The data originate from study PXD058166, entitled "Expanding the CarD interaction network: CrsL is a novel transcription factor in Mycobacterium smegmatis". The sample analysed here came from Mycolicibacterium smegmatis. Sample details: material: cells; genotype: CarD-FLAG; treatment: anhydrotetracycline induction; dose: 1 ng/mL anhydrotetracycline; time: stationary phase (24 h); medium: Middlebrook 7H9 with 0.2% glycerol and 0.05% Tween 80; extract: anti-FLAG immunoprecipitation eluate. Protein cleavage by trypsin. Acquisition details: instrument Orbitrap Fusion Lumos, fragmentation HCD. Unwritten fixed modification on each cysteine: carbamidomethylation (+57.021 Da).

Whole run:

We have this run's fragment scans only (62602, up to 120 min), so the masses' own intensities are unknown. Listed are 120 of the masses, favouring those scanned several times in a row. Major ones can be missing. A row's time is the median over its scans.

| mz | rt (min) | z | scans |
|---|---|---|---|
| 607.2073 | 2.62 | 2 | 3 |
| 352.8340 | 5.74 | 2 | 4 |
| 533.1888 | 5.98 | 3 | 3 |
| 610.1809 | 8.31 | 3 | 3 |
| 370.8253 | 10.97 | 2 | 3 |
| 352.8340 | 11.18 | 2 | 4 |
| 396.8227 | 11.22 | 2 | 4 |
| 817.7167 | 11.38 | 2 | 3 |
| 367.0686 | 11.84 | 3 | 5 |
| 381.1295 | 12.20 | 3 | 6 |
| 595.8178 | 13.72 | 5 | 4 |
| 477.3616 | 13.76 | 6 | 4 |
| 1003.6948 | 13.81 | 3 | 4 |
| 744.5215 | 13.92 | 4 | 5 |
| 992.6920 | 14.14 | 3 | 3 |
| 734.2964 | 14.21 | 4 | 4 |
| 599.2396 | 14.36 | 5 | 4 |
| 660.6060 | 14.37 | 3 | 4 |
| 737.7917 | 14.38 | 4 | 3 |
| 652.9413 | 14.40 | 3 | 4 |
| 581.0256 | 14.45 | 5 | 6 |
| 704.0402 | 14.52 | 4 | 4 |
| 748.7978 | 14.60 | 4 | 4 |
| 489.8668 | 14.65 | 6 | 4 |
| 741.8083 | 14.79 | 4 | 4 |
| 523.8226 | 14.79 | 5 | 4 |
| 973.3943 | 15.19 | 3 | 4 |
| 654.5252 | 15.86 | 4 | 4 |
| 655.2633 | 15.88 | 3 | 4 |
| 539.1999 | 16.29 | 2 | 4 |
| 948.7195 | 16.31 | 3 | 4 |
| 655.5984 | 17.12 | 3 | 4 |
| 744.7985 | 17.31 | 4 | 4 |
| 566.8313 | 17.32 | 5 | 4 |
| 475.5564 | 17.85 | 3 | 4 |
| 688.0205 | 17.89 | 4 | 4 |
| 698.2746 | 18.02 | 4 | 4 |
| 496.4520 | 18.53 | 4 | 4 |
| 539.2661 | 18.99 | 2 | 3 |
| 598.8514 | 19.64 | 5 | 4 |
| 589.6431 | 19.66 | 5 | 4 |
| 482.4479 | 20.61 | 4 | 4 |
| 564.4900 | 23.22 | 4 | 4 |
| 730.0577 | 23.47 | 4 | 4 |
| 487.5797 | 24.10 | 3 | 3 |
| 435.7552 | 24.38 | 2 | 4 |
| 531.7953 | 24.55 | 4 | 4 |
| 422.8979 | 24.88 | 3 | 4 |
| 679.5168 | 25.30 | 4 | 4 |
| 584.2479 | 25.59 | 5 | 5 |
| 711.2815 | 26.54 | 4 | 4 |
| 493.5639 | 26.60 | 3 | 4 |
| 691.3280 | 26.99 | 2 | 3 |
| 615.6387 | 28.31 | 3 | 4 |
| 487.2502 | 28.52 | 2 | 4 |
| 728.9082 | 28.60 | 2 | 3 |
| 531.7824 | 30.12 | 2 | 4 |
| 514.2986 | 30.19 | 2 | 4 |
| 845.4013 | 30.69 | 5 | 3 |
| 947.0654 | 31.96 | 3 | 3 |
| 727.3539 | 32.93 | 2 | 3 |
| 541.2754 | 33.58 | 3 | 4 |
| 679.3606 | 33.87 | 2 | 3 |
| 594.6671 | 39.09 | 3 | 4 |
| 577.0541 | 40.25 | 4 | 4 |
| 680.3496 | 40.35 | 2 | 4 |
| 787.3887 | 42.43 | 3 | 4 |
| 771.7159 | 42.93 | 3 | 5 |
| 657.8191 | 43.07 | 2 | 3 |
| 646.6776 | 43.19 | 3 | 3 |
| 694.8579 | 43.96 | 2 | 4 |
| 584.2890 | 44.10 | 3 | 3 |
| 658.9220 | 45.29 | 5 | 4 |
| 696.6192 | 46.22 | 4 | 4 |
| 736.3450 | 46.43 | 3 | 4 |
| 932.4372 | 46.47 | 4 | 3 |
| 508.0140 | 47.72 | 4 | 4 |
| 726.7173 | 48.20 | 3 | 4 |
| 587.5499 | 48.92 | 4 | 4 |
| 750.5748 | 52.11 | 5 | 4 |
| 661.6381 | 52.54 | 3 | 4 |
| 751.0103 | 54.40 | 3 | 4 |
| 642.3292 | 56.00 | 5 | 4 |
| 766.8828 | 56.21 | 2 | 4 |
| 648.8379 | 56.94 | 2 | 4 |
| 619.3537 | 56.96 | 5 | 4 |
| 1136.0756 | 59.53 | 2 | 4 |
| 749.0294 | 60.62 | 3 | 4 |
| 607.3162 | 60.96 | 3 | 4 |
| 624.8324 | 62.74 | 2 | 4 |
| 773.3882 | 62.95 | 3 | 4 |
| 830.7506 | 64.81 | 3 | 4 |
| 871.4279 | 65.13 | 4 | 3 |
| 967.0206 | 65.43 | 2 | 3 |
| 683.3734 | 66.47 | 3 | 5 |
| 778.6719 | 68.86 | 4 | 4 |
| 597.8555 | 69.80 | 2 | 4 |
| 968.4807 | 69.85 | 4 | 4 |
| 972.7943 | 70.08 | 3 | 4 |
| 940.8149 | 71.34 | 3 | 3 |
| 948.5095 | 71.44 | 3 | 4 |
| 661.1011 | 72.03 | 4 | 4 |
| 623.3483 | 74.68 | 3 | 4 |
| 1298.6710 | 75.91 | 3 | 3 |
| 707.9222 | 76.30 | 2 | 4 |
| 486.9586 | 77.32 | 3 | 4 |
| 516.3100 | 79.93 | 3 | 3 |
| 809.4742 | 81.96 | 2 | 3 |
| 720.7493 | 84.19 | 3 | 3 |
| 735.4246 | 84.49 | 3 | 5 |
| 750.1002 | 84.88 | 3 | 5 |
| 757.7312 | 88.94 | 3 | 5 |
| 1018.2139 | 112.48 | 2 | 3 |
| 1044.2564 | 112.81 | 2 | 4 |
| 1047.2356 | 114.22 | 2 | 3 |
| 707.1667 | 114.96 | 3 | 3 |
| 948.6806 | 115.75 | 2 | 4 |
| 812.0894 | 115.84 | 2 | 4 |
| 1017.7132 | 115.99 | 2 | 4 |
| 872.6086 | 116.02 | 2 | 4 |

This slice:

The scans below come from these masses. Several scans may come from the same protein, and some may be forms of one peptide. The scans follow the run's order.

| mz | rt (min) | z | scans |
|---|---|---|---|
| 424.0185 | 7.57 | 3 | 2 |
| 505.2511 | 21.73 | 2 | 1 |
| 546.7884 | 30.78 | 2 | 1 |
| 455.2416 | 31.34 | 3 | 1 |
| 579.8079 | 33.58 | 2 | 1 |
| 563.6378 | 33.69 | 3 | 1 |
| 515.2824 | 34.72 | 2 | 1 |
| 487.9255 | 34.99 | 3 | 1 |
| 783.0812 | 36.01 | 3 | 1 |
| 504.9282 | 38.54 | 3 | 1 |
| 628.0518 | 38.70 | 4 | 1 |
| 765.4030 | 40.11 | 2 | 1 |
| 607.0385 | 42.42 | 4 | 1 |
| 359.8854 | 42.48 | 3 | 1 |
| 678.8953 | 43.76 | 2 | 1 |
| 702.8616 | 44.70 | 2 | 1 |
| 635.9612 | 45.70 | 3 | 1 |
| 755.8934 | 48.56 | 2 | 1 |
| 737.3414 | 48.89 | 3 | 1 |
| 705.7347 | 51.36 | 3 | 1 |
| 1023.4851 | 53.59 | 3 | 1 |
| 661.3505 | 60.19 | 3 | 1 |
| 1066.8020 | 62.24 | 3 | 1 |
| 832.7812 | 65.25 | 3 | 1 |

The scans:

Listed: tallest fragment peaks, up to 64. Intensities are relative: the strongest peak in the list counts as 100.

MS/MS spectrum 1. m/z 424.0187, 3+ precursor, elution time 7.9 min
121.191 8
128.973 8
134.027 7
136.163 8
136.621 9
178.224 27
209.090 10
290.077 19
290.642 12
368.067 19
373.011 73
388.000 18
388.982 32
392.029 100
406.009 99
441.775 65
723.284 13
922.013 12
Candidate peptides: unknown

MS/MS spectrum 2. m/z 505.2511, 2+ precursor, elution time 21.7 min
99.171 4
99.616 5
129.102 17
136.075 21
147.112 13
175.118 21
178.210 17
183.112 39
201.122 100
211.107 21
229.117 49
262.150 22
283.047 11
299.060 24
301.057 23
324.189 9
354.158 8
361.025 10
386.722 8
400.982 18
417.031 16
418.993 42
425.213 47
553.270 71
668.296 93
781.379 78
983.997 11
Candidate peptides:
  EVLDQYSR, probability 99%
What each peak is: y1 +R (175.118), y2 +S (262.150), y3 +Y (425.213), y4 +Q (553.270), y5 +D (668.296), y6 +L (781.379), b2 +EV (229.117), b2-H2O (211.107), b3-H2O (324.189), a2 (201.122), imm Y (136.075)

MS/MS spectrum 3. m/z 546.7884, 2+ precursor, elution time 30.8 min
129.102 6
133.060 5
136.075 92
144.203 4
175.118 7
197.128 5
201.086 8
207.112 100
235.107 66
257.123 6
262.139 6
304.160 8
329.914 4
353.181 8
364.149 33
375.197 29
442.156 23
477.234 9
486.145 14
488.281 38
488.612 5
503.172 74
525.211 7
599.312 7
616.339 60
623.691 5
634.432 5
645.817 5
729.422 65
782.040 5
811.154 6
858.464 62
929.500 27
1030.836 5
Candidate peptides:
  YAELQLAER, probability 99%
What each peak is: y1 +R (175.118), y2 +E (304.160), y3 +A (375.197), y4 +L (488.281), y5 +Q (616.339), y6 +L (729.422), y7 +E (858.464), y8 +A (929.500), b2 +YA (235.107), b3 +E (364.149), b4 +L (477.234), y5-NH3 (599.312), a2 (207.112), internal AE (201.086), imm Y (136.075)

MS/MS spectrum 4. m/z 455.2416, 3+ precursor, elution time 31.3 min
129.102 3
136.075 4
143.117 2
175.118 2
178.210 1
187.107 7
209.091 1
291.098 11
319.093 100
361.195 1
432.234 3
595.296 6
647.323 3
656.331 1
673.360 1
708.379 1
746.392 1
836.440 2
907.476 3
Candidate peptides:
  DVNKAQIYAWR, probability 99%
What each peak is: y1 +R (175.118), y2 +W (361.195), y3 +A (432.234), y4 +Y (595.296), y5 +I (708.379), y6 +Q (836.440), y7 +A (907.476), b6 (656.331), a2 (187.107), imm Y (136.075)

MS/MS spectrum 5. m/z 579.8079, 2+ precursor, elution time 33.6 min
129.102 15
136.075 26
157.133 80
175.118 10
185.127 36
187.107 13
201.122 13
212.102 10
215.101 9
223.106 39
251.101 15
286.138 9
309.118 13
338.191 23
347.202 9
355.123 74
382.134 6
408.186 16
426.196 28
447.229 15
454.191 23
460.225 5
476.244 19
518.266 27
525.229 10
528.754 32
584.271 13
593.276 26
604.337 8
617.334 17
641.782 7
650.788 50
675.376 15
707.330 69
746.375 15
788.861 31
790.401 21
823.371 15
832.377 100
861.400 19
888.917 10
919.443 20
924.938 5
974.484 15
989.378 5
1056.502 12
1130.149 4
Candidate peptides:
  ALLDEVASGQR, probability 99%
What each peak is: y1 +R (175.118), y4 +SGQ (447.229), y5 +A (518.266), y6 +V (617.334), y7 +E (746.375), y8 +D (861.400), y9 +L (974.484), b2 +AL (185.127), a2 (157.133)

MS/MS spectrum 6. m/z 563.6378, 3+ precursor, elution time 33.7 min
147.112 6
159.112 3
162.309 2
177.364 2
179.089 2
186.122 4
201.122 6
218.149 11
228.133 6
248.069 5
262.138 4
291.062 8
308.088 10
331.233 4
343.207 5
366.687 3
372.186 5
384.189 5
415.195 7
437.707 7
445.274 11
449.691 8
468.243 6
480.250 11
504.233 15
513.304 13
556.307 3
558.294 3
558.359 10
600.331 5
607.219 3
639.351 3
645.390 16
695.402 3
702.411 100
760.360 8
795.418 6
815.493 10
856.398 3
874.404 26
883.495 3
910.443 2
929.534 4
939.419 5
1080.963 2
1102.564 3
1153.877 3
Candidate peptides:
  VGKDISCNLGSLNIAK, probability 99%
What each peak is: y1 +K (147.112), y2 +A (218.149), y3 +I (331.233), y4 +N (445.274), y5 +L (558.359), y6 +S (645.390), y7 +G (702.411), y8 +L (815.493), y9 +N (929.534), y15^2+ (795.418), b5 (513.304), b6 +S (600.331), b7 +C (760.360), b8 +N (874.404), b8^2+ (437.707), y2-NH3 (201.122), b8-H2O (856.398), internal GK (186.122), internal NL (228.133), internal SC (248.069), internal NLGS (372.186)

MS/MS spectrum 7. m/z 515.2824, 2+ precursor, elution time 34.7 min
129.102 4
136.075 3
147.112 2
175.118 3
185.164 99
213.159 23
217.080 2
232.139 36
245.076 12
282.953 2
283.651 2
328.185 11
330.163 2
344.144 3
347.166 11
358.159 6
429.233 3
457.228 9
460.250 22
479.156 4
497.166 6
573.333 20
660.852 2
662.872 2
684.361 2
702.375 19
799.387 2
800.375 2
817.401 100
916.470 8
Candidate peptides:
  LVDEIIDGR, probability 99%
What each peak is: y1 +R (175.118), y2 +G (232.139), y3 +D (347.166), y4 +I (460.250), y5 +I (573.333), y6 +E (702.375), y7 +D (817.401), y8 +V (916.470), b2 +LV (213.159), b3 +D (328.185), b4 +E (457.228), y6-H2O (684.361), y7-H2O (799.387), y7-NH3 (800.375), a2 (185.164), a4 (429.233), internal DE-CO (217.080), internal DE (245.076), internal VDE (344.144), internal DEI (358.159)

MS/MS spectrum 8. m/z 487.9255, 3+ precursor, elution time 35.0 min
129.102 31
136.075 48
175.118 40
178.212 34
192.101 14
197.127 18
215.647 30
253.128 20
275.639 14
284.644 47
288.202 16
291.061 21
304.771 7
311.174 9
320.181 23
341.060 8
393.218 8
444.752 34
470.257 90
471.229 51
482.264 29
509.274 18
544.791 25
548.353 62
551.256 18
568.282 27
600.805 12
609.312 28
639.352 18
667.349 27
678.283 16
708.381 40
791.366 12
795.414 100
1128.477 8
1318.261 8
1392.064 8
Candidate peptides:
  QRGEPVSCFLLR, probability 99%
What each peak is: y1 +R (175.118), y2 +L (288.202), y4 +FL (548.353), y5 +C (708.381), y6 +S (795.414), b4 (471.229), b5 +P (568.282), b5^2+ (284.644), b6 +V (667.349), b5-NH3 (551.256), b5-H2O^2+ (275.639), a6 (639.352), internal PV (197.127)

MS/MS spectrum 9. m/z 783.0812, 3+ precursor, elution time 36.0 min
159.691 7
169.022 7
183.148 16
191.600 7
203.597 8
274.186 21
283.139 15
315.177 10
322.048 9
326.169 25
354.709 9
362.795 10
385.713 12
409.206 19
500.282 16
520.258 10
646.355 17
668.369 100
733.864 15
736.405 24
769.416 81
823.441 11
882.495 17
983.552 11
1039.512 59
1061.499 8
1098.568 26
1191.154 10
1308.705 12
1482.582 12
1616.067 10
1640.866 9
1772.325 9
Candidate peptides:
  ASRPAGPVSSEPLDTITPAPEVR, probability 99%
What each peak is: y2 +VR (274.186), y4 +PE (500.282), y6 +PA (668.369), y7 +T (769.416), y8 +I (882.495), y9 +T (983.552), y10 +D (1098.568), y12 +PL (1308.705), b3 +ASR (315.177), b8 (736.405), b9 +S (823.441), b11 +SE (1039.512), b11^2+ (520.258), y6-NH3^2+ (326.169), y12-NH3^2+ (646.355)

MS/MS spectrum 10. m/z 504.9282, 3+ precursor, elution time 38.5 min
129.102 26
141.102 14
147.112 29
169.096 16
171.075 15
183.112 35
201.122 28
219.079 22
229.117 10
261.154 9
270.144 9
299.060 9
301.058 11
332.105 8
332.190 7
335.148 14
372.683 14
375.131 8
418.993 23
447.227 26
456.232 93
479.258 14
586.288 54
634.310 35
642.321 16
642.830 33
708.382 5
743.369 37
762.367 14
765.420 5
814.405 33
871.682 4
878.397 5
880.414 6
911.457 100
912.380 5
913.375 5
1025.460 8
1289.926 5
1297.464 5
Candidate peptides:
  EVLDQYSRDFIK, probability 90%
What each peak is: y1 +K (147.112), y6 (765.420), y9^2+ +DQY (586.288), y10^2+ +L (642.830), b2 +EV (229.117), y1-H2O (129.102), y7-NH3 (911.457), y7-NH3^2+ (456.232), y10-NH3^2+ (634.310), a2 (201.122)

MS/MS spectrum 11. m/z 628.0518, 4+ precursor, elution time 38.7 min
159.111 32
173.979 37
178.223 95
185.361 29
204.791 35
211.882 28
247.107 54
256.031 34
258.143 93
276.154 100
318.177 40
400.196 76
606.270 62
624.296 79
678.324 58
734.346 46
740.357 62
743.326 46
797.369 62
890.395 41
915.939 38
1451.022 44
Candidate peptides:
  QYFLQHVNQNTVFFHSQDEK, probability 90%
What each peak is: y2 +EK (276.154), y5 +SQD (606.270), y6 +H (743.326), y7 +F (890.395), y13^2+ (797.369), y2-H2O (258.143), b6-H2O^2+ (400.196), b11-H2O^2+ (678.324)

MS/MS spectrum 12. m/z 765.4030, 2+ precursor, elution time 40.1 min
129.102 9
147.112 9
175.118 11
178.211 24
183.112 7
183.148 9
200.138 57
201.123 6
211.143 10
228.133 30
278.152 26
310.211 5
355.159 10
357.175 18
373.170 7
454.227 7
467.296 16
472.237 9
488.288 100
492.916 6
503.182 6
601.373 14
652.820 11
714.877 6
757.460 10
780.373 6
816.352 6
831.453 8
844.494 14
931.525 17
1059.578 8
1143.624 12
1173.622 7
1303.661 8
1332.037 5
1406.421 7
Candidate peptides:
  NIENQSSGVIPIMK, probability 99%
What each peak is: y1 +K (147.112), y2 +M (278.152), y4 +PI (488.288), y5 +I (601.373), y7 +GV (757.460), y8 +S (844.494), y9 +S (931.525), y10 +Q (1059.578), y11 +N (1173.622), b2 +NI (228.133), b3 +E (357.175), y1-H2O (129.102), a2 (200.138), internal IP-CO (183.148), internal IP (211.143), internal VIP (310.211)

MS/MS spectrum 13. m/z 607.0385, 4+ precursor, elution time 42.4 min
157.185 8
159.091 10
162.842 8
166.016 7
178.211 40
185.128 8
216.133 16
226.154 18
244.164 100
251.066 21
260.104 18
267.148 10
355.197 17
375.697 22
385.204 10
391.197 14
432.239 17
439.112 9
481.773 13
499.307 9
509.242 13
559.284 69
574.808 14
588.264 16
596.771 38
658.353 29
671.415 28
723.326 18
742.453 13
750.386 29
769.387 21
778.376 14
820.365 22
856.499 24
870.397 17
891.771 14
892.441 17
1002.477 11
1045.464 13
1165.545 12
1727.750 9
Candidate peptides:
  SKYASGEFFDKYTDQVWEPK, probability 99%
What each peak is: y2 +PK (244.164), y4 +WE (559.284), y5 +V (658.353), y8 +TDQ (1002.477), y9 +Y (1165.545), y12^2+ +FDK (778.376), b2 +SK (216.133), b7 (723.326), b8 +F (870.397), b14^2+ (820.365), y2-H2O (226.154), y3-H2O (355.197), y6-NH3 (769.387), internal FDK (391.197), imm W (159.091)

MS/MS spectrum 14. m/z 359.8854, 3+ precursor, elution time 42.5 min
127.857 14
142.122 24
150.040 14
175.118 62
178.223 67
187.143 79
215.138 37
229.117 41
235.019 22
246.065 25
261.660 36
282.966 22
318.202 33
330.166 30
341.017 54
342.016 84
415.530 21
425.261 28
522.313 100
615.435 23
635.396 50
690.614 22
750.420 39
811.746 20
Candidate peptides:
  LTLDLPHLR, probability 99%
What each peak is: y1 +R (175.118), y3 +HL (425.261), y4 +P (522.313), y4^2+ (261.660), y5 +L (635.396), y5^2+ (318.202), y6 +D (750.420), b2 +LT (215.138), a2 (187.143), internal LD (229.117), internal TLD (330.166)

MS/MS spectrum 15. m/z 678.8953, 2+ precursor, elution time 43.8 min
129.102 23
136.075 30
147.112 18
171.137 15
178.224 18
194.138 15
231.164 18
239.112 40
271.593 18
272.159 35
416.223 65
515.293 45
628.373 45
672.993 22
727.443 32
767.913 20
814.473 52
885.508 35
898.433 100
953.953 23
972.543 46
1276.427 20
Candidate peptides:
  IGTLSASVLVPGSR, probability 99%
What each peak is: y4 (416.223), y5 +V (515.293), y6 +L (628.373), y7 +V (727.443), y8 +S (814.473), y9 +A (885.508), y10 +S (972.543), b3 +IGT (272.159)

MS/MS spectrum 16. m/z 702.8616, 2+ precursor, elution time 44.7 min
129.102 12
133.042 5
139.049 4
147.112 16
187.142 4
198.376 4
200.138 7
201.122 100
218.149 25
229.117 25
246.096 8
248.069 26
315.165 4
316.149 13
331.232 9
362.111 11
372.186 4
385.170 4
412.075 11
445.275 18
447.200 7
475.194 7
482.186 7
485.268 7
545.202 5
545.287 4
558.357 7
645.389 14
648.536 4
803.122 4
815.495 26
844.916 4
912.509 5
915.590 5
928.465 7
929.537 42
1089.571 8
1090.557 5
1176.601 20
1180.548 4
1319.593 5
Compared with scan 6, the neutral mass is about 284.18 Da lighter. Recurring here: that scan's y1, y2, y3, y4, y5, y6, y8 and y9. Moved by the same mass: scan 6's b5 to 229.117 (b2 here), b6 to 316.149 (b3 here).
Candidate peptides:
  DISCNLGSLNIAK, probability 98%
What each peak is: y1 +K (147.112), y2 +A (218.149), y3 +I (331.232), y4 +N (445.275), y5 +L (558.357), y6 +S (645.389), y8 +LG (815.495), y9 +N (929.537), y10 +C (1089.571), y10^2+ (545.287), y11 +S (1176.601), b2 +DI (229.117), b3 +S (316.149), y1-H2O (129.102), y2-H2O (200.138), y9-NH3 (912.509), a2 (201.122), internal SC (248.069), internal SLN (315.165), internal SCN (362.111), internal NLGS (372.186), internal ISCN (475.194), imm C(cam) (133.042)

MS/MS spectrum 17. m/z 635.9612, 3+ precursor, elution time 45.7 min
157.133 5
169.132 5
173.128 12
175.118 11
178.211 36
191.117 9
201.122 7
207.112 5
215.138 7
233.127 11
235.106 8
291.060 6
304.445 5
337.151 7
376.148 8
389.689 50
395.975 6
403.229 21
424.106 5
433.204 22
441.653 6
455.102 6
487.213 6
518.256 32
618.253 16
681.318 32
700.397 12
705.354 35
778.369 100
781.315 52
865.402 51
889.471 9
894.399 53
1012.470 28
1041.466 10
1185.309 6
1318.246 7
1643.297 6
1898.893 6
Candidate peptides:
  KNEDMYLFSPYDVER, probability 99%
What each peak is: y1 +R (175.118), y3 +VE (403.229), y4 +D (518.256), y5 +Y (681.318), y6 +P (778.369), y6^2+ (389.689), y7 +S (865.402), y7^2+ (433.204), y8 +F (1012.470), b4 (487.213), b5 +M (618.253), b6 +Y (781.315), b7 +L (894.399), b8 +F (1041.466), b4-H2O^2+ (235.106), internal PYD (376.148)

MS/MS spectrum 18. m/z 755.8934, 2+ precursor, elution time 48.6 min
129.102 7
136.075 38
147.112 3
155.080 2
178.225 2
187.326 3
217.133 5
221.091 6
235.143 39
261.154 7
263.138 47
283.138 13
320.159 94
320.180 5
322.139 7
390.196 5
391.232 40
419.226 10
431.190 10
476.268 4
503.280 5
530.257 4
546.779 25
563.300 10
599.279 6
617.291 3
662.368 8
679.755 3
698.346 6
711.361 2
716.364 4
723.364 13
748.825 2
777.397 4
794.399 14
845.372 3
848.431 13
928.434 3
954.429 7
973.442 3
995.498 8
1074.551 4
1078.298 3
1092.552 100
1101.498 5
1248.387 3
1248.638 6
Candidate peptides:
  VYGVPFADVSVTEK, probability 99%
What each peak is: y1 +K (147.112), y4 +VTE (476.268), y5 +S (563.300), y6 +V (662.368), y7 +D (777.397), y8 +A (848.431), y9 +F (995.498), y10 +P (1092.552), y10^2+ (546.779), y12 +GV (1248.638), b2 +VY (263.138), b3 +G (320.159), b4 +V (419.226), y1-H2O (129.102), a2 (235.143), a4 (391.232), internal YG (221.091), internal PFAD (431.190), internal PFADV (530.257), internal PFADVS (617.291), imm Y (136.075)
Likely also present: SAYPGQITSNM[Oxidation]FCAGYLEGGK (3+, m/z 756.34): y3 (261.154), b3 (322.139), y4 (390.196), y5 (503.280), y7 (723.364), y8 (794.399), y9 (954.429), y10 (1101.498)

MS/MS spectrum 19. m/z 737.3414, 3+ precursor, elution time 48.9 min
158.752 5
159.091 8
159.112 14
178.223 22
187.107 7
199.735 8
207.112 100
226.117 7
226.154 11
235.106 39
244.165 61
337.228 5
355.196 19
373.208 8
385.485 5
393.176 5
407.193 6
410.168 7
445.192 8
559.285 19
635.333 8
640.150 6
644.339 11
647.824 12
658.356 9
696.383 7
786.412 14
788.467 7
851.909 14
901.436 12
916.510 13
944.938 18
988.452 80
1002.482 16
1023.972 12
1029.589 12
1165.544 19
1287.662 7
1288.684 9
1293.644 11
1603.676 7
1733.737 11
Relative to scan 13, the neutral mass is about 215.12 Da lighter. Shared peaks include scan 13's y2, y4, y5, y8 and y9.
Candidate peptides:
  YASGEFFDKYTDQVWEPK, probability 99%
What each peak is: y2 +PK (244.165), y3 +E (373.208), y3^2+ (187.107), y4 +W (559.285), y5 +V (658.356), y6 +Q (786.412), y7 +D (901.436), y8 +T (1002.482), y9 +Y (1165.544), y10 +K (1293.644), y13^2+ +FFD (851.909), y15^2+ +GE (944.938), y16^2+ +S (988.452), y17^2+ +A (1023.972), b2 +YA (235.106), y2-H2O (226.154), y3-H2O (355.196), a2 (207.112), internal DKY (407.193), internal FFD (410.168), imm W (159.091)

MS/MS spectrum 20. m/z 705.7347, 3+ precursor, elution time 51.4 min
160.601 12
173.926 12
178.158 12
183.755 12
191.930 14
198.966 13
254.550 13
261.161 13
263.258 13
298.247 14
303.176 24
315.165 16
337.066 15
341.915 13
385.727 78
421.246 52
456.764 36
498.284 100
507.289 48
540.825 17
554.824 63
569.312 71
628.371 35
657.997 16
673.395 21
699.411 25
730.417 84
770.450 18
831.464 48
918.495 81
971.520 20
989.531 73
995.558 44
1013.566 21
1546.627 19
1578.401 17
Candidate peptides:
  RSTVALAAAATLASTGSAVIGAR, probability 99%
What each peak is: y3 +GAR (303.176), y7 (673.395), y8 +G (730.417), y9 +T (831.464), y10 +S (918.495), y11 +A (989.531), b6 (628.371), b7 +A (699.411), b8 +A (770.450), b8^2+ (385.727), b9^2+ +A (421.246), b10^2+ +A (456.764), b11 +T (1013.566), b11^2+ (507.289), y11-H2O (971.520), b11-H2O (995.558), b11-H2O^2+ (498.284), b12-H2O^2+ (554.824), internal AAAT (315.165)

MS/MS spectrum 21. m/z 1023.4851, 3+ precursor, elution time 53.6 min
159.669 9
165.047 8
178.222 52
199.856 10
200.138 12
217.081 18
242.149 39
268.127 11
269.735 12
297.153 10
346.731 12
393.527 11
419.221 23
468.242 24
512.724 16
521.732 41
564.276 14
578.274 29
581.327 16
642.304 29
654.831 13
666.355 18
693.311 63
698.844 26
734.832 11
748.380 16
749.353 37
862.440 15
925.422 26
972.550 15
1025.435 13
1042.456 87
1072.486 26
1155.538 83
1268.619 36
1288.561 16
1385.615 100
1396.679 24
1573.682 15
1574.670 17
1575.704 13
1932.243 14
Candidate peptides:
  ITHSNLCSEILQVSTPSEFNDDLSYAK, probability 90%
What each peak is: y4 (468.242), y5 +L (581.327), y8 +NDD (925.422), y9 +F (1072.486), y11 +SE (1288.561), y12 +P (1385.615), y12^2+ (693.311), y14 +ST (1573.682), b6 (666.355), b9 +CSE (1042.456), b9^2+ (521.732), b10 +I (1155.538), b10^2+ (578.274), b11 +L (1268.619), b12 +Q (1396.679), b12^2+ (698.844), b13^2+ +V (748.380), y2-H2O (200.138), y13-H2O^2+ (734.832), b9-NH3 (1025.435), b9-H2O^2+ (512.724), internal SE (217.081), internal LQ (242.149)

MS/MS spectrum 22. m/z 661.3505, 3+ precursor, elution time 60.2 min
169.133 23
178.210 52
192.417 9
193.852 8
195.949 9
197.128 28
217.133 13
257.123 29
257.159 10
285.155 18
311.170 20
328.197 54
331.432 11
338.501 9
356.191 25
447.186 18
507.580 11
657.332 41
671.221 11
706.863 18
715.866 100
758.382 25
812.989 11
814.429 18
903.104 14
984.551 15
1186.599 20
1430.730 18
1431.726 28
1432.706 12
Candidate peptides:
  AAGGVPVPFSDLLTPEFHK, probability 90%
What each peak is: y5 (657.332), y6 +T (758.382), y8 +LL (984.551), y10 +SD (1186.599), y12 +PF (1430.730), y12^2+ (715.866), b4 (257.123), b5 +V (356.191), y12-H2O^2+ (706.863), a5 (328.197), internal VP-CO (169.133), internal VP (197.128), internal AGGV (285.155), internal GGVP (311.170), internal PFSD (447.186), y12 iso1 (1431.726)

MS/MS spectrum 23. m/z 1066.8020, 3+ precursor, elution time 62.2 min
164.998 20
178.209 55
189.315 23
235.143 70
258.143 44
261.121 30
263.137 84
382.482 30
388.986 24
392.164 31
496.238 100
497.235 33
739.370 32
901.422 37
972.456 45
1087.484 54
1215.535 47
Candidate peptides:
  VYYPAPYMTNDNLDYYQDAYEIGYEK, probability 60%
What each peak is: y4 (496.238), y7 +YEI (901.422), y8 +A (972.456), y9 +D (1087.484), y10 +Q (1215.535), b2 +VY (263.137), y2-H2O (258.143), a2 (235.143), internal YP (261.121)

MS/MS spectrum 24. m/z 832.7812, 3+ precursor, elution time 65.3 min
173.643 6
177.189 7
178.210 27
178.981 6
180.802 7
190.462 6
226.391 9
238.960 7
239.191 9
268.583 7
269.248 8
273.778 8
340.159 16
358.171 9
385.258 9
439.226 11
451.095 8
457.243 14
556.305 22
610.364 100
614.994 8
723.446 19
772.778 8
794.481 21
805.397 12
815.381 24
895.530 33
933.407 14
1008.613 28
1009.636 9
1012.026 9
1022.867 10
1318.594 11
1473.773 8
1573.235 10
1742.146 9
Candidate peptides:
  SAGAAVVVGTCPDFGVITAIPQPLR, probability 90%
What each peak is: y3 +PLR (385.258), y5 +PQ (610.364), y6 +I (723.446), y7 +A (794.481), y8 +T (895.530), y9 +I (1008.613), b5 (358.171), b7 +VV (556.305), y19-NH3^2+ (1012.026), b5-H2O (340.159), b6-H2O (439.226)

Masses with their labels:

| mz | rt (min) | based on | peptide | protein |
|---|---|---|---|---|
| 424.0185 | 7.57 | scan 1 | not assigned | - |
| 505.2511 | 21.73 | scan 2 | EVLDQYSR | nrdE1 |
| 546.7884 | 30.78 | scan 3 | YAELQLAER | MSMEG_6401 |
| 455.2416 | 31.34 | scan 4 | DVNKAQIYAWR | nrdE1 |
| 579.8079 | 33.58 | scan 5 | ALLDEVASGQR | Acyl-CoA dehydrogenase domain protein (A0R6D7) |
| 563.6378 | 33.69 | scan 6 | VGKDISCNLGSLNIAK | nrdE1 |
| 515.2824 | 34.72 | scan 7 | LVDEIIDGR | nrdE1 |
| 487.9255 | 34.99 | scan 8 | QRGEPVSCFLLR | nrdE1 |
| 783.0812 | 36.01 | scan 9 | ASRPAGPVSSEPLDTITPAPEVR | Conserved hypothetical mce associated alanine and valine rich protein (I7FTG2) |
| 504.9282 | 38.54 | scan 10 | EVLDQYSRDFIK | nrdE1 |
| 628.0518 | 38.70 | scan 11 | QYFLQHVNQNTVFFHSQDEK | nrdE1 |
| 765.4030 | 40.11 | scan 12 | NIENQSSGVIPIMK | nrdE1 |
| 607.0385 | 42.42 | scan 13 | SKYASGEFFDKYTDQVWEPK | nrdE1 |
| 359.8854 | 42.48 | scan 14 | LTLDLPHLR | Hydrolase, alpha/beta fold family protein (A0QTX4) |
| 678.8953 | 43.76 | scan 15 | IGTLSASVLVPGSR | Hydrolase, alpha/beta fold family protein (A0QTX4) |
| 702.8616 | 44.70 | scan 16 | DISCNLGSLNIAK | nrdE1 |
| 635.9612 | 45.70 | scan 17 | KNEDMYLFSPYDVER | nrdE1 |
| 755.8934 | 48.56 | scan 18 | VYGVPFADVSVTEK | nrdE1 |
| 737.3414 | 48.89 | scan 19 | YASGEFFDKYTDQVWEPK | nrdE1 |
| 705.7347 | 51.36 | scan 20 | RSTVALAAAATLASTGSAVIGAR | Lipolytic enzyme, G-D-S-L (I7G775) |
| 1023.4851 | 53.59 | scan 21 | ITHSNLCSEILQVSTPSEFNDDLSYAK | nrdE1 |
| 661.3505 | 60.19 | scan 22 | AAGGVPVPFSDLLTPEFHK | Lipolytic enzyme, G-D-S-L (I7G775) |
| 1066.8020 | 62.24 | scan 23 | VYYPAPYMTNDNLDYYQDAYEIGYEK (uncertain) | nrdE1, if the peptide is right |
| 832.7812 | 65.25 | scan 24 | SAGAAVVVGTCPDFGVITAIPQPLR | Lipolytic enzyme, G-D-S-L (I7G775) |

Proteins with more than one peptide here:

- Scans 2, 4, 6, 7, 8, 10, 11, 12, 13, 16, 17, 18, 19 and 21: 14 peptides of Ribonucleoside-diphosphate reductase subunit alpha 1 (nrdE1, P0CG99). These scans cover residues 51-70, 83-94, 156-164, 179-190, 231-244, 310-338, 390-432, 534-553 and 683-693 of its 722 residues. Scan 23 may belong here too.
- Scans 14 and 15: 2 peptides of Hydrolase, alpha/beta fold family protein (MSMEG_1998, A0QTX4). These scans cover residues 7-15 and 255-268 of its 297 residues.
- Scans 20, 22 and 24: 3 peptides of Lipolytic enzyme, G-D-S-L (MSMEI_5133, I7G775). These scans cover residues 8-30, 177-201 and 221-239 of its 317 residues.